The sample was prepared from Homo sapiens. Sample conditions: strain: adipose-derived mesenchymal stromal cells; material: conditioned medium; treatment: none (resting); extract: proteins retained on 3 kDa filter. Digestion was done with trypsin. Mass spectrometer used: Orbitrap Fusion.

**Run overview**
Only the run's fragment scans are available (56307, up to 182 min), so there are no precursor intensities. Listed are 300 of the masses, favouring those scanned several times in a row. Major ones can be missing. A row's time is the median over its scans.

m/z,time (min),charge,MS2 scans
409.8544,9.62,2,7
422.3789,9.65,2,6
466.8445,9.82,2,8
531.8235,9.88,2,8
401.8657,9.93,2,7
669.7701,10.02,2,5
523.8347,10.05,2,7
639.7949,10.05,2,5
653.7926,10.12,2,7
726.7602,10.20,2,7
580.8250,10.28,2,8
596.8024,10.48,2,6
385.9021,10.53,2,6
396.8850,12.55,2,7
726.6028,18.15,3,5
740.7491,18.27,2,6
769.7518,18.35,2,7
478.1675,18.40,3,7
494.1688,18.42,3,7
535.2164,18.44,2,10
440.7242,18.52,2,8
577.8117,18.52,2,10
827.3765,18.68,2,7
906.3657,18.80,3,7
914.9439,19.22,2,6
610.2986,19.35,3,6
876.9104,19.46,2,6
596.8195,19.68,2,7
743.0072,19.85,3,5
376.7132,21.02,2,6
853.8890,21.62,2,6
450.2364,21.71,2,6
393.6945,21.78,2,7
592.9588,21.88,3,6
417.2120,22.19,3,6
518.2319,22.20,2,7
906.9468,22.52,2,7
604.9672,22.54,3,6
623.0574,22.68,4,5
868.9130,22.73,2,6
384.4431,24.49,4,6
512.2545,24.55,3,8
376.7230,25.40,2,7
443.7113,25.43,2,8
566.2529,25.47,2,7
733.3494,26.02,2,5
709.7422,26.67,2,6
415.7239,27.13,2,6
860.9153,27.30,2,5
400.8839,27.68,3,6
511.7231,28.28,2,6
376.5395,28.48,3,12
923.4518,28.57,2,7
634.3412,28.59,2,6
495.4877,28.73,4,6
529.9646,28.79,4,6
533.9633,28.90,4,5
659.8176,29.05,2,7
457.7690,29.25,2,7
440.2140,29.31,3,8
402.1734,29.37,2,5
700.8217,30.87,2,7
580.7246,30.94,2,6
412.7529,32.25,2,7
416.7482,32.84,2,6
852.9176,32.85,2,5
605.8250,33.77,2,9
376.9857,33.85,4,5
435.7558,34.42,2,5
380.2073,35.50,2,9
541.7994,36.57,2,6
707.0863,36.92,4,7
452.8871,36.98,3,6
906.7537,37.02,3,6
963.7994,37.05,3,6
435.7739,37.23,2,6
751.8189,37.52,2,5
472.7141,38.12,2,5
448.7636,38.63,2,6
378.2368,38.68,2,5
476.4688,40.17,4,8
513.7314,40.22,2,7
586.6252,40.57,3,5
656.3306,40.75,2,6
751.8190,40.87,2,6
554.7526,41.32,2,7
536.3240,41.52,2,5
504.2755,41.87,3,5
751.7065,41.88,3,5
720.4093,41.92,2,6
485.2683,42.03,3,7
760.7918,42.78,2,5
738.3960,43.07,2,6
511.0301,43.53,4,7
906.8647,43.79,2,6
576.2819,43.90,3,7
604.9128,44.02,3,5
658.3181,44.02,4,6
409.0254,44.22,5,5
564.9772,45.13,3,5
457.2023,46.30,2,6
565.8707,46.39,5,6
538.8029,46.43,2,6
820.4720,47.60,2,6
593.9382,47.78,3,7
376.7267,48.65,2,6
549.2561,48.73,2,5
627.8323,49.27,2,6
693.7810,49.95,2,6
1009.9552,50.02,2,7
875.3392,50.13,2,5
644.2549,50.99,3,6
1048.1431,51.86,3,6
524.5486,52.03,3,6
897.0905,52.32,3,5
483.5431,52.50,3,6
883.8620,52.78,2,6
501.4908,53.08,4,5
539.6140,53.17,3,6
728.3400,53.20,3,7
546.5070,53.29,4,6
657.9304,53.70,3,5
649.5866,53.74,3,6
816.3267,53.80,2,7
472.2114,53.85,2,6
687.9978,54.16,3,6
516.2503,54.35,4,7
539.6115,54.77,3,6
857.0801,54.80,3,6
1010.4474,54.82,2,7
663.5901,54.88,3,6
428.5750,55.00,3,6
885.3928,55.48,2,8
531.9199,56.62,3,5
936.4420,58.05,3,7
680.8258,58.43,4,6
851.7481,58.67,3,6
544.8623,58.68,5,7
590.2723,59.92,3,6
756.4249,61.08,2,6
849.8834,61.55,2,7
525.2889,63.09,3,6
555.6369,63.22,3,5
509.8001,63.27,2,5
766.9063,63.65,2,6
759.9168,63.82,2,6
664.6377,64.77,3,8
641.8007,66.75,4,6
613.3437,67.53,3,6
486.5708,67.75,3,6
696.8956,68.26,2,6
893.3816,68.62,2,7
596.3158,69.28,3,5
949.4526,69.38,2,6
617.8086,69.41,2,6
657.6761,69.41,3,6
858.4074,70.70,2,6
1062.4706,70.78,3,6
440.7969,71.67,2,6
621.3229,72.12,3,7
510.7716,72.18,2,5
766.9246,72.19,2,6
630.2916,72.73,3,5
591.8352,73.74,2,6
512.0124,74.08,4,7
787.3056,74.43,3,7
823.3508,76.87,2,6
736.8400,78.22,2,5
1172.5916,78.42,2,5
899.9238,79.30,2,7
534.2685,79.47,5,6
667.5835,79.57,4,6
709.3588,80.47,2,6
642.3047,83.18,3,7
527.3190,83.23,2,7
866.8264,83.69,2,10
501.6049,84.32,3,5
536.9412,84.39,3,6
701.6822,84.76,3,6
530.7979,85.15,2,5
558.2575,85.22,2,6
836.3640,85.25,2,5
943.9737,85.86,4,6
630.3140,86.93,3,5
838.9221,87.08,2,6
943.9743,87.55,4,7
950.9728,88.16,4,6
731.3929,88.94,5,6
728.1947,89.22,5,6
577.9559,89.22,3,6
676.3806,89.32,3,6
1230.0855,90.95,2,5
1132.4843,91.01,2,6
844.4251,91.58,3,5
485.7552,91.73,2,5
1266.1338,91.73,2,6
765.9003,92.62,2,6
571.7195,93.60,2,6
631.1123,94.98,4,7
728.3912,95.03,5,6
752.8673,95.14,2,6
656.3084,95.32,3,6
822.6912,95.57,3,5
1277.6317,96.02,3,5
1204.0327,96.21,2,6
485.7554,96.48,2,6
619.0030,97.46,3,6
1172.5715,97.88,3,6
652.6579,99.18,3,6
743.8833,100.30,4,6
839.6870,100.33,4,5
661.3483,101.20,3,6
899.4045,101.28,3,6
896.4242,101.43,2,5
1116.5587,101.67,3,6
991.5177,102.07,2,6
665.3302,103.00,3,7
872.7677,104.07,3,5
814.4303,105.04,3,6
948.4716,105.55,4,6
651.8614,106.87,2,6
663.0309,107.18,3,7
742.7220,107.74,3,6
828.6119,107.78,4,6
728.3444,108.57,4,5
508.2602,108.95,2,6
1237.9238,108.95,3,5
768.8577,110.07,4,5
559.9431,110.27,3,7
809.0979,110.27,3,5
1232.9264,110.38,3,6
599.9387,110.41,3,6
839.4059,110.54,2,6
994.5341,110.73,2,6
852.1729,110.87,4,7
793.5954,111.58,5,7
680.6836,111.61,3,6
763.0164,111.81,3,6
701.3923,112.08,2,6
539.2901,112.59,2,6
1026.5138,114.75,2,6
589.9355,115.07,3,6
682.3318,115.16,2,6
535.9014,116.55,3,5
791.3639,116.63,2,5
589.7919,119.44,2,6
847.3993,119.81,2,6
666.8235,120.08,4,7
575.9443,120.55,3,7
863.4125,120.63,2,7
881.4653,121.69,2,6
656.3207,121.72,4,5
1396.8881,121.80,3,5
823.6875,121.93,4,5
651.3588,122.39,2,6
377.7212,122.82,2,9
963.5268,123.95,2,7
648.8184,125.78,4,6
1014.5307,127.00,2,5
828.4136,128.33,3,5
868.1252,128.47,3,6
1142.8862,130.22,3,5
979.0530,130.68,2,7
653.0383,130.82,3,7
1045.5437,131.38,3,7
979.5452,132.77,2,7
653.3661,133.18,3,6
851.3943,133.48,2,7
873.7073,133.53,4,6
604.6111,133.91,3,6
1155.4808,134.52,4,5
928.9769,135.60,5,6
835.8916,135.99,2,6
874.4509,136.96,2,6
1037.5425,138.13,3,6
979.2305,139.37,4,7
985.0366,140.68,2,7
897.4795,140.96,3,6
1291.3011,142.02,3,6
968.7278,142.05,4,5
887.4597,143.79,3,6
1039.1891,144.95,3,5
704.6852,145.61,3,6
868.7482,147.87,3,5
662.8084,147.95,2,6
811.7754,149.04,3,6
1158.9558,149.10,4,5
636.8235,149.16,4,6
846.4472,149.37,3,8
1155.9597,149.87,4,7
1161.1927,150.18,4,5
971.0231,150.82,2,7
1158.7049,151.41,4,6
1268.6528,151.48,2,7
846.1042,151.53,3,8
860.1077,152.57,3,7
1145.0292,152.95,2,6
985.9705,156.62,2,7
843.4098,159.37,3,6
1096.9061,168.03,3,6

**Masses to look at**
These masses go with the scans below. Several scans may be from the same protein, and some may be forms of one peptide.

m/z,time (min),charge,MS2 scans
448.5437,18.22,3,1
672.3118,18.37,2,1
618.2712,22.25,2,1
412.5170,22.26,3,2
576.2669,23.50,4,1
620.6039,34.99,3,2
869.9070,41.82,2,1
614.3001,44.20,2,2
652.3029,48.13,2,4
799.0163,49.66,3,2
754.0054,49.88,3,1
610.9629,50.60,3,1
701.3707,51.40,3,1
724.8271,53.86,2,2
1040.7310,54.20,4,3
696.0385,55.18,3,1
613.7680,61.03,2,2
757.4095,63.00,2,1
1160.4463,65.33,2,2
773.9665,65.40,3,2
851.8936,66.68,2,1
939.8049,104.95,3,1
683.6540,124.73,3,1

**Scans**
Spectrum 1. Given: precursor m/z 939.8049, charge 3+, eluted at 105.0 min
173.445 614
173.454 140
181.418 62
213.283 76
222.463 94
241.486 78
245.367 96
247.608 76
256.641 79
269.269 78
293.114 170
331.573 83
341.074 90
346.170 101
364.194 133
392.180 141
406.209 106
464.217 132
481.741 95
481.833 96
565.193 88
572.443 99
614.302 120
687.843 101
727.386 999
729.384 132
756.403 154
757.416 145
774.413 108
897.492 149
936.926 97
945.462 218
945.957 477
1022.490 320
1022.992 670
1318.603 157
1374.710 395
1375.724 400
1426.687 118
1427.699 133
Assignments:
| m/z | ion |
|---|---|
| 727.386 | y7 |
| 364.194 | y7++ |
| 897.492 | y9 +GI |
| 1426.687 | y15 |
| 945.462 | y20++ |
| 1022.490 | y22++ +PG |
| 774.413 | b8 |
| 756.403 | b8-H2O |
| 406.209 | internal-PGPPG |
| 945.957 | y20++ iso1 |
| 1022.992 | y22++ iso1 |
| 1427.699 | y15 iso1 |
Assignment: GFTGLQGLPGPPGPN[+0.9840]GEQGSAGIPGPFGPR 0.55 or GFTGLQGLPGPPGPNGEQ[+0.9840]GSAGIPGPFGPR 0.05
From: Collagen alpha-2(V) chain (COL5A2, P05997), if the peptide is right

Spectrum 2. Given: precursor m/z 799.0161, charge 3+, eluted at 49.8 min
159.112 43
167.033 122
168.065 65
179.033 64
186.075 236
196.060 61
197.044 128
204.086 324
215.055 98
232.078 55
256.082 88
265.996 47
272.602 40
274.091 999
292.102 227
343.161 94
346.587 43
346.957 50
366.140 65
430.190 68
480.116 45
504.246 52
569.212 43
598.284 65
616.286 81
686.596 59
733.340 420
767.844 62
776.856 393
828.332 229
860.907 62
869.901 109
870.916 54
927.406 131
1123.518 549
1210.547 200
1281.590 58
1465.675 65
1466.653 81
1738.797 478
Assignments:
| m/z | ion |
|---|---|
| 504.246 | y4 |
| 828.332 | y6 +C[+58.0055]Y |
| 927.406 | y7 +V |
| 1123.518 | y9 +PV |
| 1210.547 | y10 +S |
| 1281.590 | y11 +A |
| 1465.675 | y13 +PS |
| 733.340 | y13++ |
| 776.856 | y14++ +S |
| 616.286 | b7 |
| 767.844 | y14-H2O++ |
| 598.284 | b7-H2O |
| 159.112 | a2 |
| 168.065 | HexNAc-2H2O oxonium |
| 186.075 | HexNAc-H2O oxonium |
| 204.086 | HexNAc oxonium |
| 274.091 | NeuAc-H2O oxonium |
| 292.102 | NeuAc oxonium |
| 366.140 | HexHexNAc oxonium |
| 869.901 | Y0++ |
| 1738.797 | Y0 |
| 343.161 | internal-SPSA |
Assignment: SVSPSASPVVC[+58.0055]YQSNR and O-linked sugar of composition HexNAc1Hex1NeuAc1 (+656.228 Da), position not fixed by the fragments 0.90
From: Follistatin-related protein 1 (FSTL1, Q12841)

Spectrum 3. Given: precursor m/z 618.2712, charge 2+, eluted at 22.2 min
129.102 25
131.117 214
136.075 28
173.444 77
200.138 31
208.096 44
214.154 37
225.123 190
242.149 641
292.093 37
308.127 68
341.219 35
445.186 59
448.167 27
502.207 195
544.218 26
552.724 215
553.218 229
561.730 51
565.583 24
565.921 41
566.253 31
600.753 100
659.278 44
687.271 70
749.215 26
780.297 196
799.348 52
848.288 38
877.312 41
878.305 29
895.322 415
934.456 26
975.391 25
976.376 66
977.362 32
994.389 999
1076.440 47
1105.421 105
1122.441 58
Assignments:
| m/z | ion |
|---|---|
| 308.127 | y2 +C[+58.0055]K |
| 445.186 | y3 +H |
| 502.207 | y4 +G |
| 780.297 | y6 +YD |
| 895.322 | y7 +D |
| 448.167 | y7++ |
| 994.389 | y8 +V |
| 1122.441 | y9 +Q |
| 561.730 | y9++ |
| 242.149 | b2 +IQ |
| 341.219 | b3 +V |
| 129.102 | y1-H2O |
| 877.312 | y7-H2O |
| 878.305 | y7-NH3 |
| 976.376 | y8-H2O |
| 977.362 | y8-NH3 |
| 1105.421 | y9-NH3 |
| 552.724 | y9-H2O++ |
| 553.218 | y9-NH3++ |
| 225.123 | b2-NH3 |
| 214.154 | a2 |
| 136.075 | imm Y |
Assignment: IQVDYDGHC[+58.0055]K 0.99
From: Follistatin-related protein 1 (FSTL1, Q12841)

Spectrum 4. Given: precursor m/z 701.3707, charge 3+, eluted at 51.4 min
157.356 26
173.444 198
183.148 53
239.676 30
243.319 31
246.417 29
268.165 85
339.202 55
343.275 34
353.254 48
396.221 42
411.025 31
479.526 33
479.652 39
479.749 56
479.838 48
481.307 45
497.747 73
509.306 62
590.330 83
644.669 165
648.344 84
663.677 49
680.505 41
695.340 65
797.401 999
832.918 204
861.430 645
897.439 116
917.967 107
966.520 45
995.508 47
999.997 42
Assignments:
| m/z | ion |
|---|---|
| 966.520 | y10 |
| 590.330 | y12++ +GR |
| 797.401 | y16++ |
| 832.918 | y17++ +A |
| 861.430 | y18++ +G |
| 917.967 | y19++ +L |
| 644.669 | y20+++ +P |
| 663.677 | y21+++ +G |
| 268.165 | b3 +LGP |
| 509.306 | b6 +LGA |
| 339.202 | internal-PLGA |
Assignment: LGPLGAP[+15.9949]GEDGRP[+15.9949]GPPGSIGIR 0.20 or LGPLGAP[+15.9949]GEDGRPGPP[+15.9949]GSIGIR 0.20
From: Collagen alpha-2(V) chain (COL5A2, P05997), if the peptide is right

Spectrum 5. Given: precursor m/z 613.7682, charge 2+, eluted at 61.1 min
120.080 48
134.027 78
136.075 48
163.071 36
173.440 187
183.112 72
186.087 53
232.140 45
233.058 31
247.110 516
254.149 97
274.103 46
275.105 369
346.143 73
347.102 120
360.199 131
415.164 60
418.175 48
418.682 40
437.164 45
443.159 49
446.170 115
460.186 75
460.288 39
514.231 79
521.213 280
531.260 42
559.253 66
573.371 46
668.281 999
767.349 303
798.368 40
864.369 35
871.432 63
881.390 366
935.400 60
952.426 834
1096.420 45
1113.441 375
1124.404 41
Assignments:
| m/z | ion |
|---|---|
| 232.140 | y2 +GR |
| 360.199 | y4 +GA |
| 521.213 | y5 +C[+58.0055] |
| 668.281 | y6 +F |
| 767.349 | y7 +V |
| 881.390 | y8 +N |
| 952.426 | y9 +A |
| 1113.441 | y10 +C[+58.0055] |
| 275.105 | b2 +IC[+58.0055] |
| 346.143 | b3 +A |
| 460.186 | b4 +N |
| 559.253 | b5 +V |
| 864.369 | y8-NH3 |
| 935.400 | y9-NH3 |
| 1096.420 | y10-NH3 |
| 443.159 | b4-NH3 |
| 247.110 | a2 |
| 531.260 | a5 |
| 186.087 | internal-AN |
| 233.058 | internal-C[+58.0055]A |
| 347.102 | internal-C[+58.0055]AN |
| 446.170 | internal-C[+58.0055]ANV |
| 120.080 | imm F |
Assignment: IC[+58.0055]ANVFC[+58.0055]GAGR 0.99
From: Follistatin-related protein 1 (FSTL1, Q12841)

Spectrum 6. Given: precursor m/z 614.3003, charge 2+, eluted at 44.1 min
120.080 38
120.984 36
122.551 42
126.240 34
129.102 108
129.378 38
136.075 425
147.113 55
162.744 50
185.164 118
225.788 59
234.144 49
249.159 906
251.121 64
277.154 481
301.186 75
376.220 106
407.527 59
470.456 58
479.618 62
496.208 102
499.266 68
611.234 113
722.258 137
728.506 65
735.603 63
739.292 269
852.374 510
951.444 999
Assignments:
| m/z | ion |
|---|---|
| 147.113 | y1 +K |
| 234.144 | y2 +S |
| 496.208 | y4 +TC[+58.0055] |
| 611.234 | y5 +D |
| 739.292 | y6 +Q |
| 852.374 | y7 +L |
| 951.444 | y8 +V |
| 277.154 | b2 +YI |
| 376.220 | b3 +V |
| 129.102 | y1-H2O |
| 722.258 | y6-NH3 |
| 249.159 | a2 |
| 136.075 | imm Y |
Assignment: YIVLQDTC[+58.0055]SK 0.99
From: Collagen alpha-2(V) chain (COL5A2, P05997)

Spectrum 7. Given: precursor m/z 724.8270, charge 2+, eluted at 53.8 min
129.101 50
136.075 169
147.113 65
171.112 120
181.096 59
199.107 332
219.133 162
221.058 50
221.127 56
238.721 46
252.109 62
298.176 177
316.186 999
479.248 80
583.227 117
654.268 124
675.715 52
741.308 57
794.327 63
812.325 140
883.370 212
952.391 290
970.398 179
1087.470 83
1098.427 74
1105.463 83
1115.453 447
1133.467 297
Assignments:
| m/z | ion |
|---|---|
| 219.133 | y2 +TV |
| 316.186 | y3 +P |
| 479.248 | y4 +Y |
| 252.109 | b2 +NH |
| 583.227 | b5 +C[+58.0055]GI |
| 654.268 | b6 +A |
| 812.325 | b8 +SA |
| 883.370 | b9 +A |
| 970.398 | b10 +S |
| 1133.467 | b11 +Y |
| 298.176 | y3-H2O |
| 794.327 | b8-H2O |
| 952.391 | b10-H2O |
| 1115.453 | b11-H2O |
| 171.112 | internal-GI |
| 181.096 | internal-PT-H2O |
| 199.107 | internal-PT |
| 136.075 | imm Y |
Assignment: NHC[+58.0055]GIASAASYPTV 0.99
From: Procathepsin L (CTSL, P07711)

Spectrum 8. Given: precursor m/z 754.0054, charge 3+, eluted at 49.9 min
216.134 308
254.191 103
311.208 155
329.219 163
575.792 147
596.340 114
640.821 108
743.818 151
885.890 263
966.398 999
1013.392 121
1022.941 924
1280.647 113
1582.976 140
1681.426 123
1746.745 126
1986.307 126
Assignments:
| m/z | ion |
|---|---|
| 743.818 | y13++ |
| 885.890 | y16++ +ANV |
| 966.398 | y17++ +C[+58.0055] |
| 1022.941 | y18++ +I |
| 216.134 | b2 +SK |
| 329.219 | b3 +I |
| 311.208 | b3-H2O |
Assignment: SKIC[+58.0055]ANVFC[+58.0055]GAGREC[+58.0055]AVTEK 0.60
From: Follistatin-related protein 1 (FSTL1, Q12841), if the peptide is right

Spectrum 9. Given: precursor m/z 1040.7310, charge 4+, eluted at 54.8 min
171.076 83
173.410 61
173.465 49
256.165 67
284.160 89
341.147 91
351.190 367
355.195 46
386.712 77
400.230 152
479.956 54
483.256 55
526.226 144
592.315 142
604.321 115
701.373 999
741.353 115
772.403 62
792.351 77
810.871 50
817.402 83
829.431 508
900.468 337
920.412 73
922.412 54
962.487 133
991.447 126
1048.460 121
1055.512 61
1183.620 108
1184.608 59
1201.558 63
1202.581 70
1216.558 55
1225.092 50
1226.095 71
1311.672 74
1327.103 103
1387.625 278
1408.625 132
Assignments: nothing assigned
Assignment: not identified

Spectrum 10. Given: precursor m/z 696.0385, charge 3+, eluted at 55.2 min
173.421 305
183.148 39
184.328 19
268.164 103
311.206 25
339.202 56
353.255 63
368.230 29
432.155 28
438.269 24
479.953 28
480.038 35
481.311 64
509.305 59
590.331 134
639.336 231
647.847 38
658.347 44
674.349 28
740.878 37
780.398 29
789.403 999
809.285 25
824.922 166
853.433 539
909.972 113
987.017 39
Assignments:
| m/z | ion |
|---|---|
| 590.331 | y12++ |
| 647.847 | y13++ +D |
| 740.878 | y15++ +GE |
| 789.403 | y16++ +P |
| 824.922 | y17++ +A |
| 853.433 | y18++ +G |
| 909.972 | y19++ +L |
| 987.017 | y21++ +GP |
| 658.347 | y21+++ |
| 268.164 | b3 +LGP |
| 438.269 | b5 +LG |
| 509.305 | b6 +A |
| 639.336 | y13-NH3++ |
| 780.398 | y16-H2O++ |
| 481.311 | a6 |
| 339.202 | internal-PLGA |
Assignment: LGPLGAPGEDGRP[+15.9949]GPPGSIGIR 0.15 or LGPLGAPGEDGRPGPP[+15.9949]GSIGIR 0.15
From: Collagen alpha-2(V) chain (COL5A2, P05997), if the peptide is right

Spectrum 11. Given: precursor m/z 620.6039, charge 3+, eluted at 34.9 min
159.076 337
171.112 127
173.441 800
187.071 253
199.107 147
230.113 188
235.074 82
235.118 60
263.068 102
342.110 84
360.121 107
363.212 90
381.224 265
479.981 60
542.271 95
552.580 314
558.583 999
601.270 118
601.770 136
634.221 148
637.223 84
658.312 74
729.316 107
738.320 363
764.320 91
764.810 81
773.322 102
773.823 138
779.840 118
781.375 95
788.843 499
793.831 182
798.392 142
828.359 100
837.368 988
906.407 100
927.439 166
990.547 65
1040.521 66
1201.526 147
Assignments:
| m/z | ion |
|---|---|
| 381.224 | y3 +PHK |
| 798.392 | y6 +QC[+58.0055]K |
| 927.439 | y7 +E |
| 1040.521 | y8 +I |
| 1201.526 | y9 +C[+58.0055] |
| 601.270 | y9++ |
| 738.320 | y11++ +C[+58.0055]L |
| 788.843 | y12++ +T |
| 837.368 | y13++ +P |
| 558.583 | y13+++ |
| 187.071 | b2 +GE |
| 363.212 | y3-H2O |
| 729.316 | y11-H2O++ |
| 779.840 | y12-H2O++ |
| 828.359 | y13-H2O++ |
| 159.076 | a2 |
| 171.112 | internal-PT-CO |
| 199.107 | internal-PT |
| 235.074 | internal-TC[+58.0055]-CO |
| 235.118 | internal-PH |
| 263.068 | internal-TC[+58.0055] |
| 342.110 | internal-PTC[+58.0055]-H2O |
| 360.121 | internal-PTC[+58.0055] |
| 634.221 | internal-PTC[+58.0055]LC[+58.0055] |
| 601.770 | y9++ iso1 |
Assignment: GEPTC[+58.0055]LC[+58.0055]IEQC[+58.0055]KPHK 0.99
From: Follistatin-related protein 1 (FSTL1, Q12841)

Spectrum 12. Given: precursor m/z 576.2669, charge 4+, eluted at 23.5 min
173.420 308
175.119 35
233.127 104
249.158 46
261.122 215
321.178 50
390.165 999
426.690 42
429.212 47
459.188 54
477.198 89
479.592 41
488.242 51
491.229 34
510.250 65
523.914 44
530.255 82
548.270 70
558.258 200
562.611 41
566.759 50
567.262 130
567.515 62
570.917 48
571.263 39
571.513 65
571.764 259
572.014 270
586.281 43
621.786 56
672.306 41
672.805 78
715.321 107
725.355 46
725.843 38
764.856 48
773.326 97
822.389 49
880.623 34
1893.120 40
Assignments:
| m/z | ion |
|---|---|
| 175.119 | y1 +R |
| 715.321 | y5 |
| 426.690 | y6++ +H |
| 621.786 | y9++ +YLN |
| 672.306 | y10++ +T |
| 764.856 | y12++ +GK |
| 510.250 | y12+++ |
| 822.389 | y13++ +N[+0.9840] |
| 571.263 | b5 |
| 773.326 | b7 +SN[+0.9840] |
| 530.255 | b10++ +GKT |
| 725.355 | b13++ +YLN |
| 571.513 | p-H2O++++ |
| 571.764 | p-NH3++++ |
| 572.014 | p-NH3++++ iso1 |
| 672.805 | y10++ iso1 |
Assignment: RPVC[+58.0055]GSN[+0.9840]GKTYLNHC[+58.0055]ELHR selected as M+1 0.85
From: Follistatin-related protein 1 (FSTL1, Q12841)

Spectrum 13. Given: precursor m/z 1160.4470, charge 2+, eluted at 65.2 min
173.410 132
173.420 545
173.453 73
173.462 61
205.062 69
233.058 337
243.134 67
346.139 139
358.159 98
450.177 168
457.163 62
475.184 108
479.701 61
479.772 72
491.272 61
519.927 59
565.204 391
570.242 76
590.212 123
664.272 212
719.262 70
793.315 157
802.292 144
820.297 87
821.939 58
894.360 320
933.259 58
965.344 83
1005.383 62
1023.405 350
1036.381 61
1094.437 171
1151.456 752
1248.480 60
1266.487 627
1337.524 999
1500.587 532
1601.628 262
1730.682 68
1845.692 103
Assignments:
| m/z | ion |
|---|---|
| 450.177 | y3 +C[+58.0055]NR |
| 565.204 | y4 +D |
| 664.272 | y5 +V |
| 793.315 | y6 +E |
| 894.360 | y7 +T |
| 1023.405 | y8 +E |
| 1094.437 | y9 +A |
| 1151.456 | y10 +G |
| 1266.487 | y11 +D |
| 1337.524 | y12 +A |
| 1500.587 | y13 +Y |
| 1601.628 | y14 +T |
| 1730.682 | y15 +E |
| 1845.692 | y16 +D |
| 233.058 | b2 +C[+58.0055]A |
| 346.139 | b3 +L |
| 475.184 | b4 +E |
| 590.212 | b5 +D |
| 719.262 | b6 +E |
| 820.297 | b7 +T |
| 1005.383 | y8-H2O |
| 1248.480 | y11-H2O |
| 802.292 | b7-H2O |
| 965.344 | b8-H2O |
| 1036.381 | b9-H2O |
| 205.062 | a2 |
| 243.134 | internal-LE |
| 358.159 | internal-LED |
Assignment: C[+58.0055]ALEDETYADGAETEVDC[+58.0055]NR 0.99
From: Follistatin-related protein 1 (FSTL1, Q12841)

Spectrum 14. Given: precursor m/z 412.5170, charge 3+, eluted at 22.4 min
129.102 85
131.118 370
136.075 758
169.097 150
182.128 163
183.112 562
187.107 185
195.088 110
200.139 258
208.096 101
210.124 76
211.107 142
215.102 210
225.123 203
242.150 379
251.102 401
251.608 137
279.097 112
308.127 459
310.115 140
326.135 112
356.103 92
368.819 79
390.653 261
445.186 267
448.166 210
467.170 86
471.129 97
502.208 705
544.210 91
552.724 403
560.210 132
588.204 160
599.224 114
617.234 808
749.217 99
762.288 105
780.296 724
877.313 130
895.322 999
Same neutral mass as scan 3, at another charge and at about the same time. The peaks in common include that scan's b2, y2, y3, y4, y6, y7 and y7++.
Assignments:
| m/z | ion |
|---|---|
| 308.127 | y2 +C[+58.0055]K |
| 445.186 | y3 +H |
| 502.208 | y4 +G |
| 251.608 | y4++ |
| 617.234 | y5 +D |
| 780.296 | y6 +Y |
| 390.653 | y6++ |
| 895.322 | y7 +D |
| 448.166 | y7++ |
| 242.150 | b2 +IQ |
| 129.102 | y1-H2O |
| 599.224 | y5-H2O |
| 762.288 | y6-H2O |
| 877.313 | y7-H2O |
| 552.724 | y9-H2O++ |
| 225.123 | b2-NH3 |
| 187.107 | internal-VD-CO |
| 195.088 | internal-GH |
| 215.102 | internal-VD |
| 251.102 | internal-DY-CO |
| 279.097 | internal-DY |
| 310.115 | internal-DGH |
| 356.103 | internal-GHC[+58.0055] |
| 471.129 | internal-DGHC[+58.0055] |
| 136.075 | imm Y |
Assignment: IQVDYDGHC[+58.0055]K 0.99
From: Follistatin-related protein 1 (FSTL1, Q12841)

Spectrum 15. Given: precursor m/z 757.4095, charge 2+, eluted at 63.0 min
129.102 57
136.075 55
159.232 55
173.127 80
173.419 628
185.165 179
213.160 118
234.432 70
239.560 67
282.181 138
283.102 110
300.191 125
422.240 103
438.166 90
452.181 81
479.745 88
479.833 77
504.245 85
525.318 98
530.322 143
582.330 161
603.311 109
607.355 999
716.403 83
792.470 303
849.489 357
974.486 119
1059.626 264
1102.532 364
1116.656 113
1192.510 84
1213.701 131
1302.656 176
Assignments:
| m/z | ion |
|---|---|
| 525.318 | y5 |
| 582.330 | y6 +G |
| 792.470 | y8 +PI |
| 849.489 | y9 +G |
| 1059.626 | y11 +PL |
| 530.322 | y11++ |
| 1116.656 | y12 +G |
| 1213.701 | y13 +P |
| 607.355 | y13++ |
| 283.102 | b3-H2O |
| 438.166 | b5-NH3 |
| 422.240 | internal-PGPLG |
Assignment: EGNPGPLGPIGPPGVR 0.90
From: Collagen alpha-2(V) chain (COL5A2, P05997)

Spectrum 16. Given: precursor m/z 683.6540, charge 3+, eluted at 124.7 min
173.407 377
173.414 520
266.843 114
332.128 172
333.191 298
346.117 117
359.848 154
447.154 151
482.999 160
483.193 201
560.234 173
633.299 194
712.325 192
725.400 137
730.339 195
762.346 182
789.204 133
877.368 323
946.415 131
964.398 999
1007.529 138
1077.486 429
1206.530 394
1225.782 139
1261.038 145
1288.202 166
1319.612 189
Assignments:
| m/z | ion |
|---|---|
| 333.191 | y2 +WK |
| 633.299 | y5 +NAD |
| 762.346 | y6 +E |
| 877.368 | y7 +D |
| 964.398 | y8 +S |
| 1077.486 | y9 +L |
| 1206.530 | y10 +E |
| 1319.612 | y11 +I |
| 332.128 | b3 +GLC[+58.0055] |
| 730.339 | b7 |
| 447.154 | internal-C[+58.0055]VDA |
Assignment: GLC[+58.0055]VDALIELSDENADWK 0.99
From: Follistatin-related protein 1 (FSTL1, Q12841)

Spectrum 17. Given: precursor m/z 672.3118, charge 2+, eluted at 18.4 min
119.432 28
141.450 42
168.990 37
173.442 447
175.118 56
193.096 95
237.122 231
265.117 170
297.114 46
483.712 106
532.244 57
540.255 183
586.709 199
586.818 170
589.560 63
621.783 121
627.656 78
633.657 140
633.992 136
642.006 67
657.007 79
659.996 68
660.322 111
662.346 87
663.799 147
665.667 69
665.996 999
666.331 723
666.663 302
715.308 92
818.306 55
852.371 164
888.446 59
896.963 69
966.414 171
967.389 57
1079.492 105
Assignments:
| m/z | ion |
|---|---|
| 175.118 | y1 +R |
| 715.308 | y5 |
| 852.371 | y6 +H |
| 966.414 | y7 +N |
| 483.712 | y7++ |
| 1079.492 | y8 +L |
| 540.255 | y8++ |
| 621.783 | y9++ +Y |
| 265.117 | b2 +TY |
| 237.122 | a2 |
| 663.799 | p-NH3++ |
Assignment: TYLNHC[+58.0055]ELHR 0.99
From: Follistatin-related protein 1 (FSTL1, Q12841)

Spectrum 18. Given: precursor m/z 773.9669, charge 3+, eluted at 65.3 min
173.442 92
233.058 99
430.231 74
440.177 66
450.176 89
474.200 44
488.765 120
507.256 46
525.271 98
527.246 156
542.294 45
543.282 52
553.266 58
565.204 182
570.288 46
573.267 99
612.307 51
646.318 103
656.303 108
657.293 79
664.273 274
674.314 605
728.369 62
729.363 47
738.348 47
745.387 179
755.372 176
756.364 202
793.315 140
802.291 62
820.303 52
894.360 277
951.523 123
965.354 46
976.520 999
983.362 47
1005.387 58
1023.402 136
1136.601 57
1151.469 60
The same neutral mass as scan 13, at another charge and at about the same time. Recurring here: that scan's b7, y3, y4, y5, y6, y7, y8 and y10.
Assignments:
| m/z | ion |
|---|---|
| 450.176 | y3 +C[+58.0055]NR |
| 565.204 | y4 +D |
| 664.273 | y5 +V |
| 793.315 | y6 +E |
| 894.360 | y7 +T |
| 1023.402 | y8 +E |
| 1151.469 | y10 +GA |
| 233.058 | b2 +C[+58.0055]A |
| 820.303 | b7 |
| 983.362 | b8 +Y |
| 1005.387 | y8-H2O |
| 802.291 | b7-H2O |
| 965.354 | b8-H2O |
Assignment: C[+58.0055]ALEDETYADGAETEVDC[+58.0055]NR 0.99
From: Follistatin-related protein 1 (FSTL1, Q12841)

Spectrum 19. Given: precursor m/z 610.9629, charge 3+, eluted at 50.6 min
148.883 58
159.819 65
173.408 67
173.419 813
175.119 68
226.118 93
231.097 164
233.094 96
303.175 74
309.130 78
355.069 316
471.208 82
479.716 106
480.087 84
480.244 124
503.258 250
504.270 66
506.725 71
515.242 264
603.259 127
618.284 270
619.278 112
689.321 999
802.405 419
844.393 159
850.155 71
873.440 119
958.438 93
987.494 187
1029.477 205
Assignments:
| m/z | ion |
|---|---|
| 175.119 | y1 +R |
| 303.175 | y2 +Q |
| 503.258 | y4 +AE |
| 618.284 | y5 +D |
| 689.321 | y6 +A |
| 802.405 | y7 +I |
| 873.440 | y8 +A |
| 987.494 | y9 +N |
| 603.259 | b5 |
| 844.393 | b7 +LQ |
| 958.438 | b8 +N |
| 479.716 | b8++ |
| 1029.477 | b9 +A |
| 515.242 | b9++ |
| 471.208 | b4-H2O |
| 506.725 | b9-NH3++ |
Assignment: KQC[+58.0055]ANLQNAIADAEQR 0.99
From: Keratin, type II cytoskeletal 5 (KRT5, P13647) (or a close relative), a common contaminant

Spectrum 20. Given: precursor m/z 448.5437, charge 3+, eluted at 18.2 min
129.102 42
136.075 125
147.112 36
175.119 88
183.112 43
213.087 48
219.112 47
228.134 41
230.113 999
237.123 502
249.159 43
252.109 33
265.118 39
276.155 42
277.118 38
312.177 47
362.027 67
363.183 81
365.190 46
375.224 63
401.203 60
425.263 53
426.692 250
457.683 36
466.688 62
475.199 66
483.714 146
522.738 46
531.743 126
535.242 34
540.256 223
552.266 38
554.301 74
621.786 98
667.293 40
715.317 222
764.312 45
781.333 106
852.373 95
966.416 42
Same neutral mass as scan 17, at another charge and at about the same time. Recurring here: scan 17's b2, y1, y5, y6, y7, y7++, y8++ and y9++.
Assignments:
| m/z | ion |
|---|---|
| 175.119 | y1 +R |
| 312.177 | y2 +H |
| 425.263 | y3 +L |
| 554.301 | y4 +E |
| 715.317 | y5 +C[+58.0055] |
| 852.373 | y6 +H |
| 426.692 | y6++ |
| 966.416 | y7 +N |
| 483.714 | y7++ |
| 540.256 | y8++ +L |
| 621.786 | y9++ +Y |
| 265.118 | b2 +TY |
| 475.199 | y7-NH3++ |
| 531.743 | y8-NH3++ |
| 237.123 | a2 |
| 228.134 | internal-LN |
| 252.109 | internal-NH |
| 365.190 | internal-LNH |
| 136.075 | imm Y |
Assignment: TYLNHC[+58.0055]ELHR 0.99
From: Follistatin-related protein 1 (FSTL1, Q12841)

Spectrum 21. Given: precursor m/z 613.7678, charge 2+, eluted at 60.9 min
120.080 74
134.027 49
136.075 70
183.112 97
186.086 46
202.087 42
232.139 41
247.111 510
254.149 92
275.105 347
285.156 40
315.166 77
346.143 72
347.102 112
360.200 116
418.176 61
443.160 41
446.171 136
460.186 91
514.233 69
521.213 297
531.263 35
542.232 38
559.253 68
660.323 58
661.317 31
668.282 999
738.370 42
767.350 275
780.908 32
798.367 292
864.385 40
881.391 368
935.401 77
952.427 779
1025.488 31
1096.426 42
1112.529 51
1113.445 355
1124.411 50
The same precursor as scan 5 and at about the same time. The peaks in common include that scan's y2, y4, y5, y6, y7, y8, y9 and y10.
Assignments:
| m/z | ion |
|---|---|
| 232.139 | y2 +GR |
| 360.200 | y4 +GA |
| 521.213 | y5 +C[+58.0055] |
| 668.282 | y6 +F |
| 767.350 | y7 +V |
| 881.391 | y8 +N |
| 952.427 | y9 +A |
| 1113.445 | y10 +C[+58.0055] |
| 275.105 | b2 +IC[+58.0055] |
| 346.143 | b3 +A |
| 460.186 | b4 +N |
| 559.253 | b5 +V |
| 935.401 | y9-NH3 |
| 1096.426 | y10-NH3 |
| 443.160 | b4-NH3 |
| 542.232 | b5-NH3 |
| 247.111 | a2 |
| 531.263 | a5 |
| 186.086 | internal-AN |
| 285.156 | internal-ANV |
| 347.102 | internal-C[+58.0055]AN |
| 446.171 | internal-C[+58.0055]ANV |
| 120.080 | imm F |
Assignment: IC[+58.0055]ANVFC[+58.0055]GAGR 0.99
From: Follistatin-related protein 1 (FSTL1, Q12841)
Probably co-isolated: ISNIPDEYFK (2+, m/z 613.31): b3 315.166, y6 798.367, y8 1025.488, y9 1112.529

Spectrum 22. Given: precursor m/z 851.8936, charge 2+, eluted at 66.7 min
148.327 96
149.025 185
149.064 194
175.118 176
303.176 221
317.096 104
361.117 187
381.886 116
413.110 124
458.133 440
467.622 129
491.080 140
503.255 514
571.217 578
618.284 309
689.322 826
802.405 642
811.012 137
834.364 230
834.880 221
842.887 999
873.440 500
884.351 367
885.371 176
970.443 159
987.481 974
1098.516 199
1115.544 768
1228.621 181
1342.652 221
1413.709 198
Compared with scan 19, this peptide measures about 128.09 Da lighter. Shared peaks include scan 19's y1, y2, y4, y5, y6, y7, y8 and y9.
Assignments:
| m/z | ion |
|---|---|
| 175.118 | y1 +R |
| 303.176 | y2 +Q |
| 503.255 | y4 +AE |
| 618.284 | y5 +D |
| 689.322 | y6 +A |
| 802.405 | y7 +I |
| 873.440 | y8 +A |
| 987.481 | y9 +N |
| 1115.544 | y10 +Q |
| 1228.621 | y11 +L |
| 1342.652 | y12 +N |
| 1413.709 | y13 +A |
| 361.117 | b3 +QC[+58.0055]A |
| 970.443 | y9-NH3 |
| 1098.516 | y10-NH3 |
| 458.133 | b4-NH3 |
| 571.217 | b5-NH3 |
| 884.351 | b8-NH3 |
| 842.887 | p-H2O++ |
Assignment: QC[+58.0055]ANLQNAIADAEQR 0.99
From: Keratin, type II cytoskeletal 5 (KRT5, P13647) (or a close relative), a common contaminant

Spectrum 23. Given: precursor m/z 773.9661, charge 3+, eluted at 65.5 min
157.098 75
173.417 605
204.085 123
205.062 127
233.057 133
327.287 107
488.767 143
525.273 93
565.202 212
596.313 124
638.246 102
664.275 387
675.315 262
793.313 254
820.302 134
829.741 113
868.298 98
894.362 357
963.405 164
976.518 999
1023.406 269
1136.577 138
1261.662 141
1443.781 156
Same precursor as scan 18 and at about the same time. The peaks in common include that scan's b2, b7, y4, y5, y6, y7 and y8.
Assignments:
| m/z | ion |
|---|---|
| 565.202 | y4 |
| 664.275 | y5 +V |
| 793.313 | y6 +E |
| 894.362 | y7 +T |
| 1023.406 | y8 +E |
| 233.057 | b2 +C[+58.0055]A |
| 820.302 | b7 |
| 205.062 | a2 |
Assignment: C[+58.0055]ALEDETYADGAETEVDC[+58.0055]NR 0.90
From: Follistatin-related protein 1 (FSTL1, Q12841)

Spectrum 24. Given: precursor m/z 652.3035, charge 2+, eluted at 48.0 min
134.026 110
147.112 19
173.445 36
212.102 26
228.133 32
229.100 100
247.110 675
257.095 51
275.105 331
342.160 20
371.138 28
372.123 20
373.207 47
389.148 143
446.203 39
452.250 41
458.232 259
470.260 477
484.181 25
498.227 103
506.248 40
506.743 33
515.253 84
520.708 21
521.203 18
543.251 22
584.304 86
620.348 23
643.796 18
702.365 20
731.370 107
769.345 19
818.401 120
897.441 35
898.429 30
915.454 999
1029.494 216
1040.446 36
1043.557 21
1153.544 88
Assignments:
| m/z | ion |
|---|---|
| 147.112 | y1 +K |
| 373.207 | y3 +PE |
| 470.260 | y4 +P |
| 584.304 | y5 +N |
| 731.370 | y6 +F |
| 818.401 | y7 +S |
| 915.454 | y8 +P |
| 458.232 | y8++ |
| 1029.494 | y9 +N |
| 515.253 | y9++ |
| 275.105 | b2 +C[+58.0055]L |
| 389.148 | b3 +N |
| 452.250 | y4-H2O |
| 897.441 | y8-H2O |
| 898.429 | y8-NH3 |
| 506.248 | y9-H2O++ |
| 506.743 | y9-NH3++ |
| 257.095 | b2-H2O |
| 371.138 | b3-H2O |
| 372.123 | b3-NH3 |
| 134.026 | a1 |
| 247.110 | a2 |
| 212.102 | internal-NP |
| 228.133 | internal-LN |
| 446.203 | internal-NPSF |
| 543.251 | internal-PSFNP |
Assignment: C[+58.0055]LNPSFNPPEK 0.99
From: Follistatin-related protein 1 (FSTL1, Q12841)

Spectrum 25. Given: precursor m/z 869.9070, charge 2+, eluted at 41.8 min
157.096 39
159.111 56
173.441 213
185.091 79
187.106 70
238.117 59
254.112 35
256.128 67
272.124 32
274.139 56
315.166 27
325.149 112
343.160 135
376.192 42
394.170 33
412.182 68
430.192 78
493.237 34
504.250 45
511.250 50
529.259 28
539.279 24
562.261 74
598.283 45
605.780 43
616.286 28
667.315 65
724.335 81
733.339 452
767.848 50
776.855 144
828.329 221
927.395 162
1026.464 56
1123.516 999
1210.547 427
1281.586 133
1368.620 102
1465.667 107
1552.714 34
Assignments:
| m/z | ion |
|---|---|
| 376.192 | y3 +SNR |
| 504.250 | y4 +Q |
| 667.315 | y5 +Y |
| 828.329 | y6 +C[+58.0055] |
| 927.395 | y7 +V |
| 1026.464 | y8 +V |
| 1123.516 | y9 +P |
| 562.261 | y9++ |
| 1210.547 | y10 +S |
| 605.780 | y10++ |
| 1281.586 | y11 +A |
| 1368.620 | y12 +S |
| 1465.667 | y13 +P |
| 733.339 | y13++ |
| 1552.714 | y14 +S |
| 776.855 | y14++ |
| 187.106 | b2 +SV |
| 274.139 | b3 +S |
| 529.259 | b6 +PSA |
| 616.286 | b7 +S |
| 724.335 | y13-H2O++ |
| 767.848 | y14-H2O++ |
| 256.128 | b3-H2O |
| 511.250 | b6-H2O |
| 598.283 | b7-H2O |
| 159.111 | a2 |
| 157.096 | internal-SP-CO |
| 185.091 | internal-SP |
| 254.112 | internal-SPS-H2O |
| 272.124 | internal-SPS |
| 343.160 | internal-SPSA |
| 539.279 | internal-PSASPV |
Assignment: SVSPSASPVVC[+58.0055]YQSNR 0.99
From: Follistatin-related protein 1 (FSTL1, Q12841)

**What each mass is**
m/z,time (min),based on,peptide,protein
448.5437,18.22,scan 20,TYLNHC[+58.0055]ELHR,FSTL1
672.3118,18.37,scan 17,TYLNHC[+58.0055]ELHR,FSTL1
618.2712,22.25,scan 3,IQVDYDGHC[+58.0055]K,FSTL1
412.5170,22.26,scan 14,IQVDYDGHC[+58.0055]K,FSTL1
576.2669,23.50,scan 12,RPVC[+58.0055]GSN[+0.9840]GKTYLNHC[+58.0055]ELHR selected as M+1,FSTL1
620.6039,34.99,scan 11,GEPTC[+58.0055]LC[+58.0055]IEQC[+58.0055]KPHK,FSTL1
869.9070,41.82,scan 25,SVSPSASPVVC[+58.0055]YQSNR,FSTL1
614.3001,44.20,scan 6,YIVLQDTC[+58.0055]SK,COL5A2
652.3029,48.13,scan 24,C[+58.0055]LNPSFNPPEK,FSTL1
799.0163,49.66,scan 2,"SVSPSASPVVC[+58.0055]YQSNR and O-linked sugar of composition HexNAc1Hex1NeuAc1 (+656.228 Da), position not fixed by the fragments",FSTL1
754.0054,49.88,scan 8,SKIC[+58.0055]ANVFC[+58.0055]GAGREC[+58.0055]AVTEK (uncertain),"FSTL1, if the peptide is right"
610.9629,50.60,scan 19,KQC[+58.0055]ANLQNAIADAEQR,"KRT5 (or a close relative), a contaminant"
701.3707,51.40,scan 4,LGPLGAP[+15.9949]GEDGRP[+15.9949]GPPGSIGIR (only a guess),"COL5A2, if the peptide is right"
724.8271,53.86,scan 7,NHC[+58.0055]GIASAASYPTV,CTSL
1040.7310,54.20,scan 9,not assigned,-
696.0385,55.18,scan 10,LGPLGAPGEDGRP[+15.9949]GPPGSIGIR (only a guess),"COL5A2, if the peptide is right"
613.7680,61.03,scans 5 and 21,IC[+58.0055]ANVFC[+58.0055]GAGR,FSTL1
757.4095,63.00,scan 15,EGNPGPLGPIGPPGVR,COL5A2
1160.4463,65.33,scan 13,C[+58.0055]ALEDETYADGAETEVDC[+58.0055]NR,FSTL1
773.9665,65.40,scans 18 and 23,C[+58.0055]ALEDETYADGAETEVDC[+58.0055]NR,FSTL1
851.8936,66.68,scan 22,QC[+58.0055]ANLQNAIADAEQR,"KRT5 (or a close relative), a contaminant"
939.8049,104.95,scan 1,GFTGLQGLPGPPGPN[+0.9840]GEQGSAGIPGPFGPR (uncertain),"COL5A2, if the peptide is right"
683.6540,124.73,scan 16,GLC[+58.0055]VDALIELSDENADWK,FSTL1

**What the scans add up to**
- Scans 2, 3, 5, 11, 12, 13, 14, 16, 17, 18, 20, 21, 23, 24 and 25: 9 peptides of Follistatin-related protein 1 (FSTL1, Q12841). These scans cover residues 30-40, 48-81, 90-99, 103-118, 195-212, 221-231 and 233-252 of its 308 residues. Scan 8 may belong here too.
- Scans 6 and 15: 2 peptides of Collagen alpha-2(V) chain (COL5A2, P05997). These scans cover residues 1187-1202 and 1443-1452 of its 1499 residues. Scans 1, 4 and 10 may belong here too.
- Scans 19 and 22: 2 peptides of Keratin, type II cytoskeletal 5 (KRT5, P13647), a common contaminant. These scans cover residues 405-420 of its 590 residues.